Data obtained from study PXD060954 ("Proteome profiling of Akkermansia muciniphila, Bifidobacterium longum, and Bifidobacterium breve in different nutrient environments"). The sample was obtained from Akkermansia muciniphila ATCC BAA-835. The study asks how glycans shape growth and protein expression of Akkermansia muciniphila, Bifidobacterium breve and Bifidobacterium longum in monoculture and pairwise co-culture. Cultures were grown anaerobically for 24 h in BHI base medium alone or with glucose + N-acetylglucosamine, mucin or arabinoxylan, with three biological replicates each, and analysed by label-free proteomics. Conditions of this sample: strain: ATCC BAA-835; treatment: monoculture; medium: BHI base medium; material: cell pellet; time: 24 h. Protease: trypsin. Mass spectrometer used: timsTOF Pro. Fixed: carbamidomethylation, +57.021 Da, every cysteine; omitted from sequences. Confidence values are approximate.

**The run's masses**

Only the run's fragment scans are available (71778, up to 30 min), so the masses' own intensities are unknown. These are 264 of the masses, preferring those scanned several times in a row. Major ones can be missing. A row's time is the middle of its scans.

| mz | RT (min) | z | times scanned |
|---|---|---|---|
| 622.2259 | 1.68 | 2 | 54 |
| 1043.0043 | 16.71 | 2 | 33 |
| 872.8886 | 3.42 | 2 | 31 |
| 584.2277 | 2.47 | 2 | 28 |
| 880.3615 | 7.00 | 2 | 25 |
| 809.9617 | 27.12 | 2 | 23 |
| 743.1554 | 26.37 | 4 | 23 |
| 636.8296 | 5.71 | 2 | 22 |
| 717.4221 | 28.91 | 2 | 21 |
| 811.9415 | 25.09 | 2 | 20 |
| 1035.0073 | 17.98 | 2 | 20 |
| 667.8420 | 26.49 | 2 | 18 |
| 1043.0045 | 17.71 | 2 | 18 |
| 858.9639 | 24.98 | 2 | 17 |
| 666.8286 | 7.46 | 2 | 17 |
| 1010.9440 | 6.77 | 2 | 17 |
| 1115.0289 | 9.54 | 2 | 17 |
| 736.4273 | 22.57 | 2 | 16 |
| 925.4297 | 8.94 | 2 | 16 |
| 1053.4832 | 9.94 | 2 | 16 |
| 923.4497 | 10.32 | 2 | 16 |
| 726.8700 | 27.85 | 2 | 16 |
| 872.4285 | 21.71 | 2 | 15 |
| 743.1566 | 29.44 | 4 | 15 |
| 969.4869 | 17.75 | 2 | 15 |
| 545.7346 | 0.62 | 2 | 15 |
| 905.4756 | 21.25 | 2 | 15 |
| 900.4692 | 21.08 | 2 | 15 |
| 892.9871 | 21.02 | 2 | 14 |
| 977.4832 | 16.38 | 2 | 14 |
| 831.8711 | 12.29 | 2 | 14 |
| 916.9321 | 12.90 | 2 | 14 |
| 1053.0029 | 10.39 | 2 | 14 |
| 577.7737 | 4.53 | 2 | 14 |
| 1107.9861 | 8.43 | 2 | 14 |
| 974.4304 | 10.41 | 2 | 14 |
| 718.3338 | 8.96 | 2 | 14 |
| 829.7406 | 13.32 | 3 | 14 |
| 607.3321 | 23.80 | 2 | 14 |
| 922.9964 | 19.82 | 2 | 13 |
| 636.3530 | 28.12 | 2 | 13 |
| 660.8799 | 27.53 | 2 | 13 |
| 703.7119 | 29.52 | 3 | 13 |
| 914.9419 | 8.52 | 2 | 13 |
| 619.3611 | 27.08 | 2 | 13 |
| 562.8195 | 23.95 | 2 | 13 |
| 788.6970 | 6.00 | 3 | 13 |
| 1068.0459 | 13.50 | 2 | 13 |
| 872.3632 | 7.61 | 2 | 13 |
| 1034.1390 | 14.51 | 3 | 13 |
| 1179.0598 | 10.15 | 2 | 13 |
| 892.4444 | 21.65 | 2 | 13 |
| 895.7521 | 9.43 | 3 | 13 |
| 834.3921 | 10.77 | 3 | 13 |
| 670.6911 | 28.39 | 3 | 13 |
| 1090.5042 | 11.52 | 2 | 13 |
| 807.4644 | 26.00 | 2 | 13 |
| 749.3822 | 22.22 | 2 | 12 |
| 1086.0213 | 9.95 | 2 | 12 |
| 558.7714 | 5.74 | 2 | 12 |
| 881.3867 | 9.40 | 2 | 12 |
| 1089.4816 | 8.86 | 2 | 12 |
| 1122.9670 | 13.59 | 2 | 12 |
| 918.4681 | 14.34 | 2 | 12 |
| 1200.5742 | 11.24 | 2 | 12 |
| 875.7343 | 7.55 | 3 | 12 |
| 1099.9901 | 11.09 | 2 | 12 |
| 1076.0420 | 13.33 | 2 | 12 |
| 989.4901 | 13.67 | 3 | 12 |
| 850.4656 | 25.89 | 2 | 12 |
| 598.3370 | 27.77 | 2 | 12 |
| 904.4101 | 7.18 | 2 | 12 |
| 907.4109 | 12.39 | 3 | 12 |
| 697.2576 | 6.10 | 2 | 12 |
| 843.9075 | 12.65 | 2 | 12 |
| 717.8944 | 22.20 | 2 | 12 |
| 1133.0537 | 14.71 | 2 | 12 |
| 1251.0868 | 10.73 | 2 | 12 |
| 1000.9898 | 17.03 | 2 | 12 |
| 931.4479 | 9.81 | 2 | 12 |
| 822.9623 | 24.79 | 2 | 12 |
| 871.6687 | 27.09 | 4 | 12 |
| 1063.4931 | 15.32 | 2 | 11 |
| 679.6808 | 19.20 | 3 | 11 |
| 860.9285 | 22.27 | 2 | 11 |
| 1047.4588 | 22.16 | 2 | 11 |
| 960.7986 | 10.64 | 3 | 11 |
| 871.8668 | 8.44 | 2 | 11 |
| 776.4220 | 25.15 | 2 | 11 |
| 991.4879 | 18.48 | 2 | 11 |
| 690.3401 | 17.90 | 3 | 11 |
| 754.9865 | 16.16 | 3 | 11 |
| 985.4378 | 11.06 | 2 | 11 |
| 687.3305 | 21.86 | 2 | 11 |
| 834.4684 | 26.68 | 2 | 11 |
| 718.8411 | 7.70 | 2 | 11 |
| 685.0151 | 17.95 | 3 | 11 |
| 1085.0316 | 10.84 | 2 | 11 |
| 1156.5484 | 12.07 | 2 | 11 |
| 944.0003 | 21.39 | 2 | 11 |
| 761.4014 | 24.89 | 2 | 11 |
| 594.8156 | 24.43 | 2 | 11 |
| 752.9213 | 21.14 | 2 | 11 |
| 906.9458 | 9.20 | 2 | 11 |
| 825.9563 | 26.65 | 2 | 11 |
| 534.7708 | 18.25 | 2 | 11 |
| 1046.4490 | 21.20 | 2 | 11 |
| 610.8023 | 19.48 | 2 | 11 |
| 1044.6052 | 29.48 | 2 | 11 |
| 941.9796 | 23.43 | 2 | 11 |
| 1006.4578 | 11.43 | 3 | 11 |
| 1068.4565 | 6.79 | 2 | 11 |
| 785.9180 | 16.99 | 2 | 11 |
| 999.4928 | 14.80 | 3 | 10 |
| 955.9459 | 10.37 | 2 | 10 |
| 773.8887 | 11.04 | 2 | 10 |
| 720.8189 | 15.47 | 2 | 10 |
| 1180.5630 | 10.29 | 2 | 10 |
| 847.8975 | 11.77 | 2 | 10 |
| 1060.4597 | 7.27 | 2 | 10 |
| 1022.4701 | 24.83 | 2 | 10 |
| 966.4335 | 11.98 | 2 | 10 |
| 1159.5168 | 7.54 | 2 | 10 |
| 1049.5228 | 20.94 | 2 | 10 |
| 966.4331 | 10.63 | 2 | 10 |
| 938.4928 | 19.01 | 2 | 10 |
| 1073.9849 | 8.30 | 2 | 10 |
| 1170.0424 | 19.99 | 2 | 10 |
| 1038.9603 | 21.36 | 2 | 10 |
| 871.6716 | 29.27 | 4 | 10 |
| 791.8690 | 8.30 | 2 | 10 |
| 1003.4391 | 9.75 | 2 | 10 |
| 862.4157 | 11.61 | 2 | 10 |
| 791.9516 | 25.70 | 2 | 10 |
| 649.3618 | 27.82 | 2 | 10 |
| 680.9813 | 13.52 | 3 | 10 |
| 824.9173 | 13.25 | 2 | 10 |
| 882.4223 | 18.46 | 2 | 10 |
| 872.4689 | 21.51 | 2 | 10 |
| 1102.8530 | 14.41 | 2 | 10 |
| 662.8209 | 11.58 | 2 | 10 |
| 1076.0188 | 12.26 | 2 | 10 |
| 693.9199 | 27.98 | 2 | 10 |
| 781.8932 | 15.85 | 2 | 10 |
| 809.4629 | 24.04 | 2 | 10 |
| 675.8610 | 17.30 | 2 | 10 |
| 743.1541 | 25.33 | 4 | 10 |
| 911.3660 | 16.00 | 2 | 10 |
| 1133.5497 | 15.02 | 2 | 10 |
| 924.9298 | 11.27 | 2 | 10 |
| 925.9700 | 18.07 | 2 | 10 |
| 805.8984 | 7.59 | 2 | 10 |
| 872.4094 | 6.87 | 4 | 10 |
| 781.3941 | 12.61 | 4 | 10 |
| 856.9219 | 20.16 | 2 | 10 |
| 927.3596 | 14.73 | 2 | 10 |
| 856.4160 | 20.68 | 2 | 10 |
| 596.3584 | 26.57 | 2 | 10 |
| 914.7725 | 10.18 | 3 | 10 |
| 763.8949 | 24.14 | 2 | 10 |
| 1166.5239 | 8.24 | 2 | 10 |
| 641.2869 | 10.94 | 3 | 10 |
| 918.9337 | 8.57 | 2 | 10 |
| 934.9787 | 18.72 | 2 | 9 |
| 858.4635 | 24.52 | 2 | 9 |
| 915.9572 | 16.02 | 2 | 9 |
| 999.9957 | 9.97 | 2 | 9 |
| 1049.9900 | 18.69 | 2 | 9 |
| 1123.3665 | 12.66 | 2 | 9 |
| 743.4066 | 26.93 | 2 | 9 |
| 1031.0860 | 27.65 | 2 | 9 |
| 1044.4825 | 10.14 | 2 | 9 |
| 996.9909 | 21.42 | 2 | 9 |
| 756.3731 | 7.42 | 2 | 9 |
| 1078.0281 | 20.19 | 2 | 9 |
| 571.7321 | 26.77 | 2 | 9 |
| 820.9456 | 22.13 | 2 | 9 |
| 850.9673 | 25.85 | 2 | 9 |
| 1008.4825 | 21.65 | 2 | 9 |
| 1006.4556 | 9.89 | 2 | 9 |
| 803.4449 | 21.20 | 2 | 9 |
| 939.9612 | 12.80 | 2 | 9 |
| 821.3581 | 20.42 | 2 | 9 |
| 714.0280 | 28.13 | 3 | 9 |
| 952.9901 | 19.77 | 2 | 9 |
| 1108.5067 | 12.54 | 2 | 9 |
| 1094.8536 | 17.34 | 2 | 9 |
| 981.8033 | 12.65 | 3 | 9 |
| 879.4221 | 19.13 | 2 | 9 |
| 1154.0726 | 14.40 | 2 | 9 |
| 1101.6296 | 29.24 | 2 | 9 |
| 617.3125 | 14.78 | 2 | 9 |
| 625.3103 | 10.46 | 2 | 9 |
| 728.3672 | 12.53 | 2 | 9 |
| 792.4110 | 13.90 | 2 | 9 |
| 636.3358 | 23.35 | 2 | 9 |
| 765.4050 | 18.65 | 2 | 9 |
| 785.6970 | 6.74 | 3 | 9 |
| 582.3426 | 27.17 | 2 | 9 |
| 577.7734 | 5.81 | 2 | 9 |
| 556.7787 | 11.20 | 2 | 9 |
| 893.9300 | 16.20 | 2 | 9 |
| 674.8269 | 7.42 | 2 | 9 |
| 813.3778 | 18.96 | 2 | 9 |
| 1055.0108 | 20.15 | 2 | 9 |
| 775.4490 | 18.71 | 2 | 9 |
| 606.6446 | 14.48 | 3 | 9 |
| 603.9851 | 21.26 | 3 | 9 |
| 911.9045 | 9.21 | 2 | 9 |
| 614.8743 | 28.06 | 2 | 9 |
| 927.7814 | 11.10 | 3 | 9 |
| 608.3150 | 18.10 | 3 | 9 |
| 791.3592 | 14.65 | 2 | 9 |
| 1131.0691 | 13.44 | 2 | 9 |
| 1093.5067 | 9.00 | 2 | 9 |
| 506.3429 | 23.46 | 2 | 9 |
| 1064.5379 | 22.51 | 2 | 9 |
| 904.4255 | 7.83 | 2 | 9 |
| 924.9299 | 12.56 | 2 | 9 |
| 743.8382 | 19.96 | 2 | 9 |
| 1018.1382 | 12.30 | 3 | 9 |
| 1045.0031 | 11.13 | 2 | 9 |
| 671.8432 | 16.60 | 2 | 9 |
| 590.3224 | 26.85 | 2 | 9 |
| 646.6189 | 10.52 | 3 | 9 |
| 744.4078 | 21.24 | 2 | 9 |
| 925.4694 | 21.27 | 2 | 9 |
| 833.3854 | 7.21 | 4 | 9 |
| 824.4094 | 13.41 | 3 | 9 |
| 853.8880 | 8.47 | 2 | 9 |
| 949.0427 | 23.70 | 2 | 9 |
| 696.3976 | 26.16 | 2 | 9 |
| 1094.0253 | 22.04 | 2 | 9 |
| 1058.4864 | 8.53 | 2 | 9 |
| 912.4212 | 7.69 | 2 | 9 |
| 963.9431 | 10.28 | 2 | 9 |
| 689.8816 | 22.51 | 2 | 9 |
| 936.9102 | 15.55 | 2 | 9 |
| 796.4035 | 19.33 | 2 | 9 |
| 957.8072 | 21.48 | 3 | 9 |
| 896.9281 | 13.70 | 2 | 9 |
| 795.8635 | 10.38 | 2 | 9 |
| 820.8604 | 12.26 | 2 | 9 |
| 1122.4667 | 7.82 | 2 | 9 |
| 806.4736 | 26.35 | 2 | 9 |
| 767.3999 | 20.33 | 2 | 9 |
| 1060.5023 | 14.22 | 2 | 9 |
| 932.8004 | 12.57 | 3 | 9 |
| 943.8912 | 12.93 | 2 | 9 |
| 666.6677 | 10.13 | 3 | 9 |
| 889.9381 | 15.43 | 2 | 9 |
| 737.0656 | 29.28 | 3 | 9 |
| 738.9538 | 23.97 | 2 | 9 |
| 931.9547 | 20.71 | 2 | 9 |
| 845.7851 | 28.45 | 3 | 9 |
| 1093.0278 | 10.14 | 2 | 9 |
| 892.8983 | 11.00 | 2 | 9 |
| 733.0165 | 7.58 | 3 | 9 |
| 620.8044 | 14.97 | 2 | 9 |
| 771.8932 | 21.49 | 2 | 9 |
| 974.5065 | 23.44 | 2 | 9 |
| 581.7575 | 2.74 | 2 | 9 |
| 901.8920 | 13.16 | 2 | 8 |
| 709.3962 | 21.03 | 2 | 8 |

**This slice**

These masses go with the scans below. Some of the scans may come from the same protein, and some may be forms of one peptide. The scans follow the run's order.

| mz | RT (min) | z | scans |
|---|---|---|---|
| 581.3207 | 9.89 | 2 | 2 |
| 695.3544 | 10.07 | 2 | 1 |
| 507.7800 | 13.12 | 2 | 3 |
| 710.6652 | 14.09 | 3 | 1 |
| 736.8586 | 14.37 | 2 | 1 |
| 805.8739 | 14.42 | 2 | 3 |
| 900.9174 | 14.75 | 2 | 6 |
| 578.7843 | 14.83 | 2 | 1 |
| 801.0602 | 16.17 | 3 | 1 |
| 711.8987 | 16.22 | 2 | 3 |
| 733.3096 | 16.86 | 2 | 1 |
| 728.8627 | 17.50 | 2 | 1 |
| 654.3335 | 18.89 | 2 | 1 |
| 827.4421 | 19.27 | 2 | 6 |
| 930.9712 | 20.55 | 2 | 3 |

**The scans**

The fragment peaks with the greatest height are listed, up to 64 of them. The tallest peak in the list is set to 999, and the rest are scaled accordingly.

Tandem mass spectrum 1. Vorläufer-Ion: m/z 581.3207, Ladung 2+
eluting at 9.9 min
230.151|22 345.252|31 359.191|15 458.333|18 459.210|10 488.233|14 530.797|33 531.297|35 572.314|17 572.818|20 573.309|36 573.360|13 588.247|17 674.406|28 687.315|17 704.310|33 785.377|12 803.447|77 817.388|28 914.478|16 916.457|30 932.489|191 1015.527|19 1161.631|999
Marked peaks:
* 230.15 = b(2)
* 345.25 = y(3)
* 359.19 = b(3)
* 458.33 = y(4)
* 459.21 = ETDL internal
* 488.23 = b(4)
* 530.80 = y(9)^2
* 531.30 = y(9)^2 iso1
* 572.31 = parent-H2O^2
* 572.82 = parent-H2O^2 iso1
* 573.36 = y(5)
* 674.41 = y(6)
* 704.31 = b(6)
* 803.45 = y(7)
* 817.39 = b(7)
* 914.48 = y(8)-H2O
* 916.46 = b(8)
* 932.49 = y(8)
* 1015.53 = b(9)
* 1161.63 = parent
Possible identities:
1. TKEETDLVVK (confidence 99%)

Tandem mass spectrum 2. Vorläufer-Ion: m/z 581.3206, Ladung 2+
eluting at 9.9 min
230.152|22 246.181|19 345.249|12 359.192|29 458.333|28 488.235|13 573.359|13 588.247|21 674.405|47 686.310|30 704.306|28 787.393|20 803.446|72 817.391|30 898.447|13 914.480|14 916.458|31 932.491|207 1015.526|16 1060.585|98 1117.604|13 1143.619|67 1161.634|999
Same precursor as scan 1 and at about the same time. Recurring here: that scan's b(8), b(9), y(3), y(4), y(5), y(6), y(7) and y(8).
Marked peaks:
* 230.15 = b(2)
* 246.18 = y(2)
* 345.25 = y(3)
* 359.19 = b(3)
* 458.33 = y(4)
* 488.24 = b(4)
* 573.36 = y(5)
* 674.41 = y(6)
* 704.31 = b(6)
* 803.45 = y(7)
* 817.39 = b(7)
* 898.45 = b(8)-H2O
* 914.48 = y(8)-H2O
* 916.46 = b(8)
* 932.49 = y(8)
* 1015.53 = b(9)
* 1060.59 = y(9)
* 1161.63 = parent
Possible identities:
1. TKEETDLVVK (confidence 99%)

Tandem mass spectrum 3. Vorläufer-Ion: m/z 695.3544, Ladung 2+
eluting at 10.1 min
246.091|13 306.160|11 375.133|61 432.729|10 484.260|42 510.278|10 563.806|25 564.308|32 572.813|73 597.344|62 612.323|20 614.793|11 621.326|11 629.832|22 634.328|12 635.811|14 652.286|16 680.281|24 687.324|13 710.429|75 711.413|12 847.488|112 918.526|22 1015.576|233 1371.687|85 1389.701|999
Marked peaks:
* 246.09 = b(2)
* 375.13 = b(3)
* 484.26 = y(4)
* 563.81 = y(10)-H2O^2
* 564.31 = y(10)-H2O^2 iso1
* 572.81 = y(10)^2
* 597.34 = y(5)
* 621.33 = y(11)-NH3^2
* 629.83 = y(11)^2
* 652.29 = a(6)
* 680.28 = b(6)
* 710.43 = y(6)
* 847.49 = y(7)
* 918.53 = y(8)
* 1015.58 = y(9)
* 1389.70 = parent
Possible identities:
1. MNEPAHLIHTAR (confidence 99%)

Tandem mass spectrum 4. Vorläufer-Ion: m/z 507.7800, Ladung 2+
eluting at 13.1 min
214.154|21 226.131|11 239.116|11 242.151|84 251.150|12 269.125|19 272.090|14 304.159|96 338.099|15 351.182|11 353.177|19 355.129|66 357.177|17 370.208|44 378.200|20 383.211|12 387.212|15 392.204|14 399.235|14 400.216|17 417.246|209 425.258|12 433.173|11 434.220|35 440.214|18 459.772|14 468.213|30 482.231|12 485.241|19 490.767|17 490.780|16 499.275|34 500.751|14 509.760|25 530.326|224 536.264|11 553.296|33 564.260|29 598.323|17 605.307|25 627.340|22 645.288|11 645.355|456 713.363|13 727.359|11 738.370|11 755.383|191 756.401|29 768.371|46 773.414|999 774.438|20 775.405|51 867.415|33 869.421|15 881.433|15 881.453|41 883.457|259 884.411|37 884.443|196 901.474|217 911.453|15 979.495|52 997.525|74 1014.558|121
Marked peaks:
* 214.15 = a(2)
* 242.15 = b(2)
* 304.16 = y(2)
* 353.18 = b(3)-NH3
* 357.18 = QDL internal
* 370.21 = b(3)
* 378.20 = y(6)-H2O^2
* 387.21 = y(6)^2
* 399.24 = y(3)-H2O
* 400.22 = y(3)-NH3
* 417.25 = y(3)
* 468.21 = b(4)-NH3
* 485.24 = b(4)
* 499.28 = parent-NH3^2
* 530.33 = y(4)
* 598.32 = b(5)
* 627.34 = y(5)-H2O
* 645.36 = y(5)
* 773.41 = y(6)
* 883.46 = y(7)-H2O
* 884.44 = y(7)-NH3
* 901.47 = y(7)
* 1014.56 = parent
Possible identities:
1. LQQDLLER (confidence 99%)

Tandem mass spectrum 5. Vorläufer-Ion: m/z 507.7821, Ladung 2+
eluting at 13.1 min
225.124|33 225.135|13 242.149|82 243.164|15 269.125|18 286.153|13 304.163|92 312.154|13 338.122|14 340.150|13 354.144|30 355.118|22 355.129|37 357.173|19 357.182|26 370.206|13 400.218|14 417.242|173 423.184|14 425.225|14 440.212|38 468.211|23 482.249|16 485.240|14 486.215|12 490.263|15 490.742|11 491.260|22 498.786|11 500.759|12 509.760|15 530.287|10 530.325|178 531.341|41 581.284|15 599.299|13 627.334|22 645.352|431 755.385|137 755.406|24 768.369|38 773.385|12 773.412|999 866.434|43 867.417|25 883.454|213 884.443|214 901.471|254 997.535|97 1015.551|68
The same precursor as scan 4 and at about the same time. The peaks in common include that scan's b(3), b(4), y(2), y(3), y(4), y(5), y(6) and y(7).
Marked peaks:
* 225.12 = b(2)-NH3
* 242.15 = b(2)
* 286.15 = y(2)-H2O
* 304.16 = y(2)
* 357.17 = QDL internal
* 370.21 = b(3)
* 400.22 = y(3)-NH3
* 417.24 = y(3)
* 468.21 = b(4)-NH3
* 485.24 = b(4)
* 530.33 = y(4)
* 581.28 = b(5)-NH3
* 627.33 = y(5)-H2O
* 645.35 = y(5)
* 755.41 = y(6)-H2O
* 773.41 = y(6)
* 883.45 = y(7)-H2O
* 884.44 = y(7)-NH3
* 901.47 = y(7)
Possible identities:
1. LQQDLLER (confidence 99%)

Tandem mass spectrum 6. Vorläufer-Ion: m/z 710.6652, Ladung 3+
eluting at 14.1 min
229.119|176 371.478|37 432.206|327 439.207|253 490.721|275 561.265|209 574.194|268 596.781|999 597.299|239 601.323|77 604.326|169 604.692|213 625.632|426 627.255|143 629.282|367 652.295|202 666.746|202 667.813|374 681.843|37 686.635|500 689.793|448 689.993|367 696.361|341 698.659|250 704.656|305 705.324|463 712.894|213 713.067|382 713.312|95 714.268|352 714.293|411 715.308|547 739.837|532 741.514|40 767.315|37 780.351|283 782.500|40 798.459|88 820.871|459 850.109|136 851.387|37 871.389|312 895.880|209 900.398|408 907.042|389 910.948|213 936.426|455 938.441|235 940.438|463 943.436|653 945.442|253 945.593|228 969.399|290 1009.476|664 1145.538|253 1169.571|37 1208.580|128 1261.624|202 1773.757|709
Marked peaks:
* 561.27 = b(9)^2
* 596.78 = b(10)^2
* 652.30 = y(5)
* 704.66 = parent-H2O^3
* 739.84 = b(13)^2
* 780.35 = y(6)
* 820.87 = y(14)-NH3^2
* 851.39 = y(7)
* 871.39 = b(7)
* 938.44 = y(8)
* 943.44 = y(16)^2
* 1009.48 = y(9)
Possible identities:
1. MIIDTHCHLASAQFDQSR (confidence 90%)

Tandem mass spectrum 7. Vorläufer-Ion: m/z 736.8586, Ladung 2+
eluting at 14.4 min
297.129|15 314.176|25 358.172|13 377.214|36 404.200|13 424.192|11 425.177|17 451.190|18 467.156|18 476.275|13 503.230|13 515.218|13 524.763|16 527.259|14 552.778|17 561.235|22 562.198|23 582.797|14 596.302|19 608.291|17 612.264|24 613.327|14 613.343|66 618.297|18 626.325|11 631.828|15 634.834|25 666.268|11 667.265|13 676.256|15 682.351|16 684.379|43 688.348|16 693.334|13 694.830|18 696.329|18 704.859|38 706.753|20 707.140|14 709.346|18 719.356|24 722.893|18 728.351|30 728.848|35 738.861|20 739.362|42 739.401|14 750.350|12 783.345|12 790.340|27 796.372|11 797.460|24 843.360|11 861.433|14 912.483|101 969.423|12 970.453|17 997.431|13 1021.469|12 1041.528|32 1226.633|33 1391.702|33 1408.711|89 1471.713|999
Marked peaks:
* 377.21 = y(3)
* 476.28 = y(4)
* 561.24 = b(5)
* 612.26 = b(6)-CH4SO
* 613.34 = y(5)
* 626.33 = y(11)-NH3^2
* 634.83 = y(11)^2
* 676.26 = b(6)
* 684.38 = y(6)
* 704.86 = parent-CH4SO^2
* 728.35 = parent-NH3^2
* 728.85 = parent-NH3^2 iso1
* 797.46 = y(7)
* 843.36 = b(8)-NH3
* 912.48 = y(8)
* 997.43 = b(9)
* 1041.53 = y(9)
Possible identities:
1. GM[Oxidation]NLEDLAHVTTR (confidence 99%)

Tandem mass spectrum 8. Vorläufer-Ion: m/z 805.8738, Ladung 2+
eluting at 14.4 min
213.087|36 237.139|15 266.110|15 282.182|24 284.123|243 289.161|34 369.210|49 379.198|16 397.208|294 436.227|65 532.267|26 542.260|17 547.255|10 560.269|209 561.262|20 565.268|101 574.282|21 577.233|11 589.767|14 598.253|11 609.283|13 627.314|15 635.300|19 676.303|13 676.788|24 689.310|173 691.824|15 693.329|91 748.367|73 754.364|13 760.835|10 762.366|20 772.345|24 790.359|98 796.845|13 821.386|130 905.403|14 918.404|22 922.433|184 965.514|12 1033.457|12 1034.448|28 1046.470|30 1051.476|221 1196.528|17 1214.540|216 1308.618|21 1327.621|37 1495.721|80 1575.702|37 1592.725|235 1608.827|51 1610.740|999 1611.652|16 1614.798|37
Marked peaks:
* 213.09 = b(2)
* 266.11 = b(3)-H2O
* 282.18 = PAL internal
* 284.12 = b(3)
* 289.16 = y(2)
* 369.21 = a(4)
* 379.20 = b(4)-H2O
* 397.21 = b(4)
* 436.23 = y(3)
* 542.26 = b(5)-H2O
* 547.26 = y(4)-H2O
* 560.27 = b(5)
* 565.27 = y(4)
* 574.28 = PALYE internal
* 676.30 = y(5)-NH3
* 689.31 = b(6)
* 693.33 = y(5)
* 748.37 = y(12)^2
* 762.37 = a(7)
* 772.35 = b(7)-H2O
* 790.36 = b(7)
* 821.39 = y(6)
* 905.40 = y(7)-NH3
* 922.43 = y(7)
* 1033.46 = y(8)-H2O
* 1034.45 = y(8)-NH3
* 1046.47 = b(9)
* 1051.48 = y(8)
* 1196.53 = y(9)-H2O
* 1214.54 = y(9)
* 1327.62 = y(10)
* 1495.72 = y(12)
* 1610.74 = parent
Possible identities:
1. DPALYETQQEFNR (confidence 99%)

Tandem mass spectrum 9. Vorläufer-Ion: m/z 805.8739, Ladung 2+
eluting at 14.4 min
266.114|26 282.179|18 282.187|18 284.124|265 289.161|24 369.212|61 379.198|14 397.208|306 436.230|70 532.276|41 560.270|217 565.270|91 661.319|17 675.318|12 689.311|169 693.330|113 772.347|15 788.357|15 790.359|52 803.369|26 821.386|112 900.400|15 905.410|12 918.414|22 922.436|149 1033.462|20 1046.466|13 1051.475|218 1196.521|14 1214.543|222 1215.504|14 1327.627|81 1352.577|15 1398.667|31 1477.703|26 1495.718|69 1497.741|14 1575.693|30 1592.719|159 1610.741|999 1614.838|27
Same precursor as scan 8 and at about the same time. Shared peaks include that scan's y(4), y(5), y(6), y(7), y(8), y(9), y(10) and y(12).
Marked peaks:
* 266.11 = b(3)-H2O
* 282.18 = PAL internal
* 284.12 = b(3)
* 289.16 = y(2)
* 369.21 = a(4)
* 379.20 = b(4)-H2O
* 397.21 = b(4)
* 436.23 = y(3)
* 532.28 = a(5)
* 560.27 = b(5)
* 565.27 = y(4)
* 661.32 = a(6)
* 675.32 = y(5)-H2O
* 689.31 = b(6)
* 693.33 = y(5)
* 772.35 = b(7)-H2O
* 790.36 = b(7)
* 803.37 = y(6)-H2O
* 821.39 = y(6)
* 900.40 = b(8)-H2O
* 905.41 = y(7)-NH3
* 918.41 = b(8)
* 922.44 = y(7)
* 1033.46 = y(8)-H2O
* 1046.47 = b(9)
* 1051.48 = y(8)
* 1196.52 = y(9)-H2O
* 1214.54 = y(9)
* 1327.63 = y(10)
* 1398.67 = y(11)
* 1477.70 = y(12)-H2O
* 1495.72 = y(12)
* 1610.74 = parent
Possible identities:
1. DPALYETQQEFNR (confidence 99%)

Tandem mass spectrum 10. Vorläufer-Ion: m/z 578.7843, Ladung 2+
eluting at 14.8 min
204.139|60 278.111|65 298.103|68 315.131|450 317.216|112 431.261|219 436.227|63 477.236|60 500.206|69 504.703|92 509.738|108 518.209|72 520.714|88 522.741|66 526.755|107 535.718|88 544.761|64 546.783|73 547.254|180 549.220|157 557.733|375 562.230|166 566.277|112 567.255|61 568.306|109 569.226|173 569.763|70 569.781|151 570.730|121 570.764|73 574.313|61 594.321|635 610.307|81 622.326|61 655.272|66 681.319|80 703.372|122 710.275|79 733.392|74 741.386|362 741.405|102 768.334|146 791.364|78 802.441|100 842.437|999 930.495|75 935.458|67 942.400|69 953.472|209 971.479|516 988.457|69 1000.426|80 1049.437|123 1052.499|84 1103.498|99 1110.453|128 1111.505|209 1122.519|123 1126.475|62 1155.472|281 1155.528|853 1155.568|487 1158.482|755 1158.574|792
Marked peaks:
* 298.10 = b(3)-NH3
* 315.13 = b(3)
* 317.22 = y(3)
* 431.26 = y(4)
* 477.24 = y(8)-H2O^2
* 569.78 = parent-H2O^2
* 594.32 = y(5)
* 741.39 = y(6)
* 842.44 = y(7)
* 953.47 = y(8)-H2O
* 971.48 = y(8)
Possible identities:
1. NAETFYNLGK (confidence 99%)

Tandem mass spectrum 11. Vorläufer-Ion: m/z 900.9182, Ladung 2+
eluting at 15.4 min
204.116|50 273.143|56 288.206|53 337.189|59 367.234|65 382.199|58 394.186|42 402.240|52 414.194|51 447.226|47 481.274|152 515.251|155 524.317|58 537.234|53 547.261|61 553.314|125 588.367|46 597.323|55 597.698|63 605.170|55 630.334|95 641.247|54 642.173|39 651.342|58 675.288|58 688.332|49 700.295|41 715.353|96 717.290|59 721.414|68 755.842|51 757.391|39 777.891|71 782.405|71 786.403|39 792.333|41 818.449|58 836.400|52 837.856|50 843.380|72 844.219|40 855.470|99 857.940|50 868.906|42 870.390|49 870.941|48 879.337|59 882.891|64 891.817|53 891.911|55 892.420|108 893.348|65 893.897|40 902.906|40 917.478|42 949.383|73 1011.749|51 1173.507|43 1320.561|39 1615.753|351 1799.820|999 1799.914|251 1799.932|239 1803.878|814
Marked peaks:
* 481.27 = b(5)
* 515.25 = y(4)
* 675.29 = y(5)
* 782.41 = b(8)
* 891.91 = parent-H2O^2
* 892.42 = parent-H2O^2 iso1
* 1320.56 = y(11)
* 1615.75 = y(14)
Possible identities:
1. NAPVVAETASWCPENR (confidence 90%)

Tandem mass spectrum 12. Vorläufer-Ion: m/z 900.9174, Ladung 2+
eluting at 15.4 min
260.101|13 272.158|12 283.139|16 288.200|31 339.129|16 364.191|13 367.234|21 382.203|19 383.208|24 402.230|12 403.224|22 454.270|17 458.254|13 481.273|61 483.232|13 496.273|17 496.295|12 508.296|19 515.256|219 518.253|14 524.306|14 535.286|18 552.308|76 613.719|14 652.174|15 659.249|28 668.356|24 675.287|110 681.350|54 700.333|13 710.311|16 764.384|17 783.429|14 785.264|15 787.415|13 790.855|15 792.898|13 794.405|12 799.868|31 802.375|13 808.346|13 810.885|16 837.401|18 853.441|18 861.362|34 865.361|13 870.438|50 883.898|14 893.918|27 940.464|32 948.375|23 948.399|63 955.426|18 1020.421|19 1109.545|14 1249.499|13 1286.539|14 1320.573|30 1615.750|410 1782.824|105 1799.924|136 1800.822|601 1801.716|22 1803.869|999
The same precursor as scan 11 and at about the same time. Recurring here: scan 11's b(5), y(4), y(5), y(11) and y(14).
Marked peaks:
* 283.14 = b(3)
* 367.23 = APVV internal
* 382.20 = b(4)
* 481.27 = b(5)
* 496.27 = PVVAE internal
* 515.26 = y(4)
* 535.29 = b(6)-NH3
* 552.31 = b(6)
* 675.29 = y(5)
* 681.35 = b(7)
* 710.31 = y(12)^2
* 764.38 = b(8)-H2O
* 799.87 = y(14)-NH3^2
* 853.44 = b(9)
* 861.36 = y(6)
* 940.46 = b(10)
* 948.40 = y(7)
* 1109.55 = b(11)-NH3
* 1320.57 = y(11)
* 1615.75 = y(14)
* 1800.82 = parent
Possible identities:
1. NAPVVAETASWCPENR (confidence 99%)

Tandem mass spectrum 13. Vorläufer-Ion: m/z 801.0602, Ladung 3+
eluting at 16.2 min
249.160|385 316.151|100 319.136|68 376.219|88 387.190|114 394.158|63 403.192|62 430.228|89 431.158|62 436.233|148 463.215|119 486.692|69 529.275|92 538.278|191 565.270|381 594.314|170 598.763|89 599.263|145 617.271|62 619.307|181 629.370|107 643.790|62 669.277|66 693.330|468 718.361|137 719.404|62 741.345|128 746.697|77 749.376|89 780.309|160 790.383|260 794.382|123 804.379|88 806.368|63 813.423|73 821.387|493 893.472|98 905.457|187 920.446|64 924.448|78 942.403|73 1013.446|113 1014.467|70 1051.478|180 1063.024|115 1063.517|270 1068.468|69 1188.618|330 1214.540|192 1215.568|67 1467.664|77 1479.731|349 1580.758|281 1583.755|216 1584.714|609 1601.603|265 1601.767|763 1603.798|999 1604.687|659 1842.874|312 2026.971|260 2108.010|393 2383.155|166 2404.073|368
Against scan 9, this peptide measures about 790.43 Da heavier. The peaks in common include that scan's y(3), y(4), y(5), y(6), y(8) and y(9). Moved by the same mass: that scan's b(6) to 1479.73 (b(13) here), b(7) to 1580.76 (b(14) here).
Marked peaks:
* 249.16 = a(2)
* 376.22 = b(3)
* 394.16 = YET internal
* 436.23 = y(3)
* 565.27 = y(4)
* 594.31 = b(11)^2
* 598.76 = y(9)-H2O^2
* 599.26 = y(9)-NH3^2
* 693.33 = y(5)
* 821.39 = y(6)
* 920.45 = y(15)^2
* 1051.48 = y(8)
* 1063.02 = y(18)^2
* 1063.52 = y(18)^2 iso1
* 1214.54 = y(9)
* 1479.73 = b(13)
* 1580.76 = b(14)
* 2108.01 = y(18)-NH3
Possible identities:
1. YLVGETKDPALYETQQEFNR (confidence 99%)

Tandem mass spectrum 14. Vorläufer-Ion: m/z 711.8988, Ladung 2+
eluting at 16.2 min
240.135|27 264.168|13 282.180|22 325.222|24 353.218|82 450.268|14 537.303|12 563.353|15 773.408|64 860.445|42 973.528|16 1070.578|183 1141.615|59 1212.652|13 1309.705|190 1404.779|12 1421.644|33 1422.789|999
Marked peaks:
* 240.14 = PAA internal
* 264.17 = b(3)-H2O
* 282.18 = b(3)
* 325.22 = a(4)
* 353.22 = b(4)
* 450.27 = b(5)
* 537.30 = PAAPLS internal
* 563.35 = b(6)
* 773.41 = y(7)
* 860.45 = y(8)
* 973.53 = y(9)
* 1070.58 = y(10)
* 1141.62 = y(11)
* 1212.65 = y(12)
* 1309.71 = y(13)
* 1422.79 = parent
Possible identities:
1. IPAAPLSPSETAIR (confidence 99%)

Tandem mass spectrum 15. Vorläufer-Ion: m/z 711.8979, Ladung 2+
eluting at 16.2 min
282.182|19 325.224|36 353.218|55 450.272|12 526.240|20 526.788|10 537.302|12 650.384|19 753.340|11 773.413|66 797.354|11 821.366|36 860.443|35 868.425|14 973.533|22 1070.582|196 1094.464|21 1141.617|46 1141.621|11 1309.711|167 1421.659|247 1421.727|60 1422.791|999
The same precursor as scan 14 and at about the same time. Shared peaks include that scan's b(4), b(5), y(7), y(8), y(9), y(10), y(11) and y(13).
Marked peaks:
* 282.18 = b(3)
* 325.22 = a(4)
* 353.22 = b(4)
* 450.27 = b(5)
* 526.79 = y(10)-H2O^2
* 537.30 = PAAPLS internal
* 650.38 = b(7)
* 773.41 = y(7)
* 860.44 = y(8)
* 973.53 = y(9)
* 1070.58 = y(10)
* 1141.62 = y(11)
* 1309.71 = y(13)
* 1422.79 = parent
Possible identities:
1. IPAAPLSPSETAIR (confidence 90%)

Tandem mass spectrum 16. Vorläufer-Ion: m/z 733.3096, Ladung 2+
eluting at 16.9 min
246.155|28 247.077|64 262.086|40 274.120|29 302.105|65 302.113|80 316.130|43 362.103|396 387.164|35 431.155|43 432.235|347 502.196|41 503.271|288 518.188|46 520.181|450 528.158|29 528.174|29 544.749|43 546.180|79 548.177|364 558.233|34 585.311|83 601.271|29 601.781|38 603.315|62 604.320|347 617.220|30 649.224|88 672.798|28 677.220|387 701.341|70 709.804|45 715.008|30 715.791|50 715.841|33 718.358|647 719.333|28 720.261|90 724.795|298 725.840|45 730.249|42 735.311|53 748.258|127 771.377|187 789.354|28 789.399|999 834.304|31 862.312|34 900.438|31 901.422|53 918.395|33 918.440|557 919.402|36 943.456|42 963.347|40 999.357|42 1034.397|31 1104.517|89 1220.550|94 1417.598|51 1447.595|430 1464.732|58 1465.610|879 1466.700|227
Marked peaks:
* 246.16 = y(2)
* 247.08 = b(2)
* 274.12 = DW-CO internal
* 302.11 = DW internal
* 316.13 = WE internal
* 362.10 = b(3)
* 387.16 = WEA internal
* 431.16 = DWE internal
* 432.24 = y(3)
* 502.20 = DWEA internal
* 503.27 = y(4)
* 520.18 = a(4)
* 546.18 = DDWE internal
* 548.18 = b(4)
* 601.27 = y(10)-H2O^2
* 604.32 = y(5)
* 649.22 = a(5)
* 677.22 = b(5)
* 701.34 = y(6)-NH3
* 718.36 = y(6)
* 720.26 = a(6)
* 724.80 = parent-NH3^2
* 730.25 = b(6)-H2O
* 748.26 = b(6)
* 771.38 = y(7)-H2O
* 789.40 = y(7)
* 834.30 = a(7)
* 862.31 = b(7)
* 900.44 = y(8)-H2O
* 901.42 = y(8)-NH3
* 918.44 = y(8)
* 963.35 = b(8)
* 1034.40 = b(9)
* 1104.52 = y(9)
* 1465.61 = parent
Possible identities:
1. MDDWEANTAWAR (confidence 99%)

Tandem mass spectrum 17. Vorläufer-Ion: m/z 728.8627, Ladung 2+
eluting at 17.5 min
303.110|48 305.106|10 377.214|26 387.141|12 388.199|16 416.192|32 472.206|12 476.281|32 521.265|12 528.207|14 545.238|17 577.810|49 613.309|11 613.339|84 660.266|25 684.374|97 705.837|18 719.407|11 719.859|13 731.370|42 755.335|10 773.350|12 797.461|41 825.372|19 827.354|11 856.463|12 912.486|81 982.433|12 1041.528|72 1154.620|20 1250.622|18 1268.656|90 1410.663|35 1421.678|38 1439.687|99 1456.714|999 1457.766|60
Against scan 7, this peptide measures about 15.99 Da lighter. The peaks in common include scan 7's y(3), y(4), y(5), y(6), y(7), y(8) and y(9). Moved by the same mass: scan 7's b(5) to 545.24, b(6) to 660.27.
Marked peaks:
* 303.11 = b(3)
* 377.21 = y(3)
* 388.20 = a(4)
* 416.19 = b(4)
* 476.28 = y(4)
* 521.27 = y(9)^2
* 528.21 = b(5)-NH3
* 545.24 = b(5)
* 577.81 = y(10)^2
* 613.34 = y(5)
* 660.27 = b(6)
* 684.37 = y(6)
* 719.86 = parent-H2O^2
* 755.34 = b(7)-H2O
* 773.35 = b(7)
* 797.46 = y(7)
* 827.35 = b(8)-NH3
* 912.49 = y(8)
* 1041.53 = y(9)
* 1154.62 = y(10)
* 1268.66 = y(11)
* 1456.71 = parent
Possible identities:
1. GMNLEDLAHVTTR (confidence 99%)

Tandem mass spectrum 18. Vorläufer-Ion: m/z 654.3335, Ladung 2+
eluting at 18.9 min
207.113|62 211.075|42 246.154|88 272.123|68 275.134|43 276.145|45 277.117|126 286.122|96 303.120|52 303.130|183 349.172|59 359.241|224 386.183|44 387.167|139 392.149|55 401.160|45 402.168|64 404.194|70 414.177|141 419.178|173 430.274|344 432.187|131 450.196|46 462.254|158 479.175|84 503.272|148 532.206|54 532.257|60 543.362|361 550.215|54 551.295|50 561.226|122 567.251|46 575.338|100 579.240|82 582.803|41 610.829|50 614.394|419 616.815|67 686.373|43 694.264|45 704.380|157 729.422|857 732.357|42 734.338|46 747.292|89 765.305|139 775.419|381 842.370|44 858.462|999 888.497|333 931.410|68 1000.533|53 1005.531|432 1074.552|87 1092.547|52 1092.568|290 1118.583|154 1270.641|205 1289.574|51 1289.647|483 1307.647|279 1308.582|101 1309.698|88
Marked peaks:
* 246.15 = y(2)
* 275.13 = a(4)
* 277.12 = FE internal
* 303.13 = b(4)
* 359.24 = y(3)
* 430.27 = y(4)
* 432.19 = b(5)-H2O
* 450.20 = b(5)
* 479.18 = SFED internal
* 503.27 = y(9)^2
* 543.36 = y(5)
* 561.23 = b(6)-H2O
* 579.24 = b(6)
* 614.39 = y(6)
* 616.82 = y(12)-H2O^2
* 694.26 = b(7)
* 729.42 = y(7)
* 747.29 = b(8)-H2O
* 765.31 = b(8)
* 858.46 = y(8)
* 931.41 = b(10)-H2O
* 1005.53 = y(9)
* 1074.55 = y(10)-H2O
* 1092.57 = y(10)
* 1307.65 = parent
Possible identities:
1. GSASFEDALAIAR (confidence 99%)
Probably mixed in: STTELAELIDSK, 2+, precursor 653.84. Ions: y(3) 349.17, b(4) 419.18, y(4) 462.25, b(5) 532.26, y(5) 575.34, y(6) 704.38, y(7) 775.42, y(8) 888.50, y(10) 1118.58

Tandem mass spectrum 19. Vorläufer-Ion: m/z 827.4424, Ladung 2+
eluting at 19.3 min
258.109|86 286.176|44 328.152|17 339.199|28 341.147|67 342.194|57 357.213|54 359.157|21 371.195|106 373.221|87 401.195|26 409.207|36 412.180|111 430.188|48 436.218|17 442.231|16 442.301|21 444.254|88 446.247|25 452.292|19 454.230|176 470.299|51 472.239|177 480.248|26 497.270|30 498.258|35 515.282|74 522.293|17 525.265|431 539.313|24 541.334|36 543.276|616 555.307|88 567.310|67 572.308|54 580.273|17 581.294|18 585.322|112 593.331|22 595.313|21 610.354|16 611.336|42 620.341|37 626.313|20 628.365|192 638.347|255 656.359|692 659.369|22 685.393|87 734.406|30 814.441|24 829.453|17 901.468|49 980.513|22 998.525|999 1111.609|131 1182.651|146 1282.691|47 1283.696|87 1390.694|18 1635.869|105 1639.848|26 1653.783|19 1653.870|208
Marked peaks:
* 258.11 = b(3)
* 286.18 = ALT internal
* 357.21 = ALTA internal
* 371.20 = b(4)
* 373.22 = y(3)
* 442.23 = y(8)-H2O^2
* 444.25 = y(4)
* 454.23 = b(5)-H2O
* 472.24 = b(5)
* 515.28 = a(6)
* 525.27 = b(6)-H2O
* 543.28 = b(6)
* 572.31 = y(5)
* 626.31 = PSELQA internal
* 628.37 = a(7)
* 638.35 = b(7)-H2O
* 656.36 = b(7)
* 685.39 = y(6)
* 734.41 = y(14)^2
* 814.44 = y(7)
* 901.47 = y(8)
* 980.51 = y(9)-H2O
* 998.53 = y(9)
* 1111.61 = y(10)
* 1182.65 = y(11)
* 1283.70 = y(12)
* 1653.87 = parent
Possible identities:
1. ADALTALPSELQAPTR (confidence 99%)

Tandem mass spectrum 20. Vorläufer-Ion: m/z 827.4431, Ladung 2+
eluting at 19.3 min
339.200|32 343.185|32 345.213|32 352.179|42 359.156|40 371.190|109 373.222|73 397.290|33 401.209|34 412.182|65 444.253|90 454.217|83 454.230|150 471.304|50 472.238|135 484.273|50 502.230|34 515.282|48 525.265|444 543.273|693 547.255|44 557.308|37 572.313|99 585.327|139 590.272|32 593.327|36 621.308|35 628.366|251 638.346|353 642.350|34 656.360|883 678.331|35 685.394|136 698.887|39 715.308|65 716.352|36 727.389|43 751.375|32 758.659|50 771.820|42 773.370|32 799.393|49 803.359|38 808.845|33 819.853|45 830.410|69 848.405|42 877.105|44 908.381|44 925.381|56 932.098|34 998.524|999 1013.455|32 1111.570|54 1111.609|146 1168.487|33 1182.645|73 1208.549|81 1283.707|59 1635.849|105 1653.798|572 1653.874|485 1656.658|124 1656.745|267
The same precursor as scan 19 and at about the same time. The peaks in common include scan 19's y(3), y(4), y(5), y(6), y(9), y(10), y(11) and y(12).
Marked peaks:
* 371.19 = b(4)
* 373.22 = y(3)
* 444.25 = y(4)
* 454.23 = b(5)-H2O
* 472.24 = b(5)
* 515.28 = a(6)
* 525.27 = b(6)-H2O
* 543.27 = b(6)
* 572.31 = y(5)
* 628.37 = a(7)
* 638.35 = b(7)-H2O
* 642.35 = y(12)^2
* 656.36 = b(7)
* 685.39 = y(6)
* 698.89 = y(13)^2
* 998.52 = y(9)
* 1111.61 = y(10)
* 1182.65 = y(11)
* 1283.71 = y(12)
* 1653.87 = parent
Possible identities:
1. ADALTALPSELQAPTR (confidence 99%)

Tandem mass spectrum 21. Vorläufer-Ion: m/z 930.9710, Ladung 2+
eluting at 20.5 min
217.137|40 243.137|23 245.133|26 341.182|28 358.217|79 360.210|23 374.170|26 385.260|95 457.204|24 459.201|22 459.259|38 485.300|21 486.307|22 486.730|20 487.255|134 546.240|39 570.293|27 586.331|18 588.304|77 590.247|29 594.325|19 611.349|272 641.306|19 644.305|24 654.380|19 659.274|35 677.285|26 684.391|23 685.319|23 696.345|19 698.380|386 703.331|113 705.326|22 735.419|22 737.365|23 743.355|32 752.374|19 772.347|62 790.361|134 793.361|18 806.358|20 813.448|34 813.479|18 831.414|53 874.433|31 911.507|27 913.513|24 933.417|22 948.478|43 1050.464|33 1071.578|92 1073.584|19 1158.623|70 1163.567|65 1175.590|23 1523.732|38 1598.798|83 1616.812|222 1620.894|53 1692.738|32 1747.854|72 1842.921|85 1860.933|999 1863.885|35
Marked peaks:
* 217.14 = a(2)
* 245.13 = b(2)
* 358.22 = b(3)
* 385.26 = y(3)
* 459.26 = a(4)
* 487.26 = b(4)
* 570.29 = b(5)-H2O
* 588.30 = b(5)
* 594.33 = y(5)-NH3
* 611.35 = y(5)
* 685.32 = b(6)-H2O
* 698.38 = y(6)
* 703.33 = b(6)
* 743.36 = y(13)-H2O^2
* 752.37 = y(13)^2
* 772.35 = b(7)-H2O
* 790.36 = b(7)
* 874.43 = y(15)^2
* 1050.46 = b(9)
* 1071.58 = y(9)
* 1158.62 = y(10)
* 1163.57 = b(10)
* 1598.80 = y(14)-H2O
* 1616.81 = y(14)
* 1747.85 = y(15)
* 1860.93 = parent
Possible identities:
1. IMLETDSPYLSPEPLR (confidence 99%)

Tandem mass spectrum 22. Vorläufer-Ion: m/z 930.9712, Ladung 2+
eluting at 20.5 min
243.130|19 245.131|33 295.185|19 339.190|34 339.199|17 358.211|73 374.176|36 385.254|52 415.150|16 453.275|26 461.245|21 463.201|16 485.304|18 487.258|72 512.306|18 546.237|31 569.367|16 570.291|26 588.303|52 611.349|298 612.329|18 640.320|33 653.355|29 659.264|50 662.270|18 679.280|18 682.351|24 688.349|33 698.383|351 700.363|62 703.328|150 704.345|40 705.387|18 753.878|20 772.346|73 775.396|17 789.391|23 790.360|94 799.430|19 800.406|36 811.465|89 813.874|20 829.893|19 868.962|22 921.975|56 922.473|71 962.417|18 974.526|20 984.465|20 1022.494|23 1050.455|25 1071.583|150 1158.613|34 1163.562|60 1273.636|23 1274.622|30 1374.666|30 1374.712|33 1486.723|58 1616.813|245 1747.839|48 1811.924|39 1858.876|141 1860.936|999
The same precursor as scan 21 and at about the same time. The peaks in common include that scan's b(10), y(3), y(5), y(6), y(9), y(10), y(14) and y(15).
Marked peaks:
* 245.13 = b(2)
* 358.21 = b(3)
* 374.18 = MLE internal
* 385.25 = y(3)
* 487.26 = b(4)
* 570.29 = b(5)-H2O
* 588.30 = b(5)
* 611.35 = y(5)
* 698.38 = y(6)
* 703.33 = b(6)
* 772.35 = b(7)-H2O
* 790.36 = b(7)
* 811.47 = y(7)
* 921.98 = parent-H2O^2
* 922.47 = parent-H2O^2 iso1
* 974.53 = y(8)
* 1071.58 = y(9)
* 1158.61 = y(10)
* 1163.56 = b(10)
* 1273.64 = y(11)
* 1616.81 = y(14)
* 1747.84 = y(15)
* 1860.94 = parent
Possible identities:
1. IMLETDSPYLSPEPLR (confidence 99%)

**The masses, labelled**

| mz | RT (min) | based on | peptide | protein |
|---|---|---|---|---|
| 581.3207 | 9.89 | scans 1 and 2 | TKEETDLVVK | DUF4381 domain-containing protein (B2UMP1) |
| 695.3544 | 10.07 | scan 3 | MNEPAHLIHTAR | TatD-related deoxyribonuclease (B2UQC0) |
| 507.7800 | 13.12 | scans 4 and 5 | LQQDLLER | TatD-related deoxyribonuclease (B2UQC0) |
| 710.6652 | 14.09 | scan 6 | MIIDTHCHLASAQFDQSR | TatD-related deoxyribonuclease (B2UQC0) |
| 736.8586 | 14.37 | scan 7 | GM[Oxidation]NLEDLAHVTTR | TatD-related deoxyribonuclease (B2UQC0) |
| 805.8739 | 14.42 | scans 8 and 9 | DPALYETQQEFNR | DUF4381 domain-containing protein (B2UMP1) |
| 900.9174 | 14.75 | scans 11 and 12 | NAPVVAETASWCPENR | TatD-related deoxyribonuclease (B2UQC0) |
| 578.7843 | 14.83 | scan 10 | NAETFYNLGK | TatD-related deoxyribonuclease (B2UQC0) |
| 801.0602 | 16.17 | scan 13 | YLVGETKDPALYETQQEFNR | DUF4381 domain-containing protein (B2UMP1) |
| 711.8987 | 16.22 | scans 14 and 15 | IPAAPLSPSETAIR | DUF4381 domain-containing protein (B2UMP1) |
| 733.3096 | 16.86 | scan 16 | MDDWEANTAWAR | TatD-related deoxyribonuclease (B2UQC0) |
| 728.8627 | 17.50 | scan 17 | GMNLEDLAHVTTR | TatD-related deoxyribonuclease (B2UQC0) |
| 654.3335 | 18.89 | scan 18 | GSASFEDALAIAR | TatD-related deoxyribonuclease (B2UQC0) |
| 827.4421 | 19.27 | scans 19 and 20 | ADALTALPSELQAPTR | DUF4381 domain-containing protein (B2UMP1) |
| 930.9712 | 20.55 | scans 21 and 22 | IMLETDSPYLSPEPLR | TatD-related deoxyribonuclease (B2UQC0) |

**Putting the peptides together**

- Scans 1, 2, 8, 9, 13, 14, 15, 19 and 20: 5 peptides of DUF4381 domain-containing protein (Amuc_1779, B2UMP1). These scans cover residues 68-81, 107-126, 128-143 and 186-195 of its 204 residues.
- Scans 3, 4, 5, 6, 7, 10, 11, 12, 16, 17, 18, 21 and 22: 9 peptides of TatD-related deoxyribonuclease (Amuc_0822, B2UQC0). These scans cover residues 1-18, 41-52, 115-122, 143-155, 196-227, 230-241 and 248-270 of its 271 residues.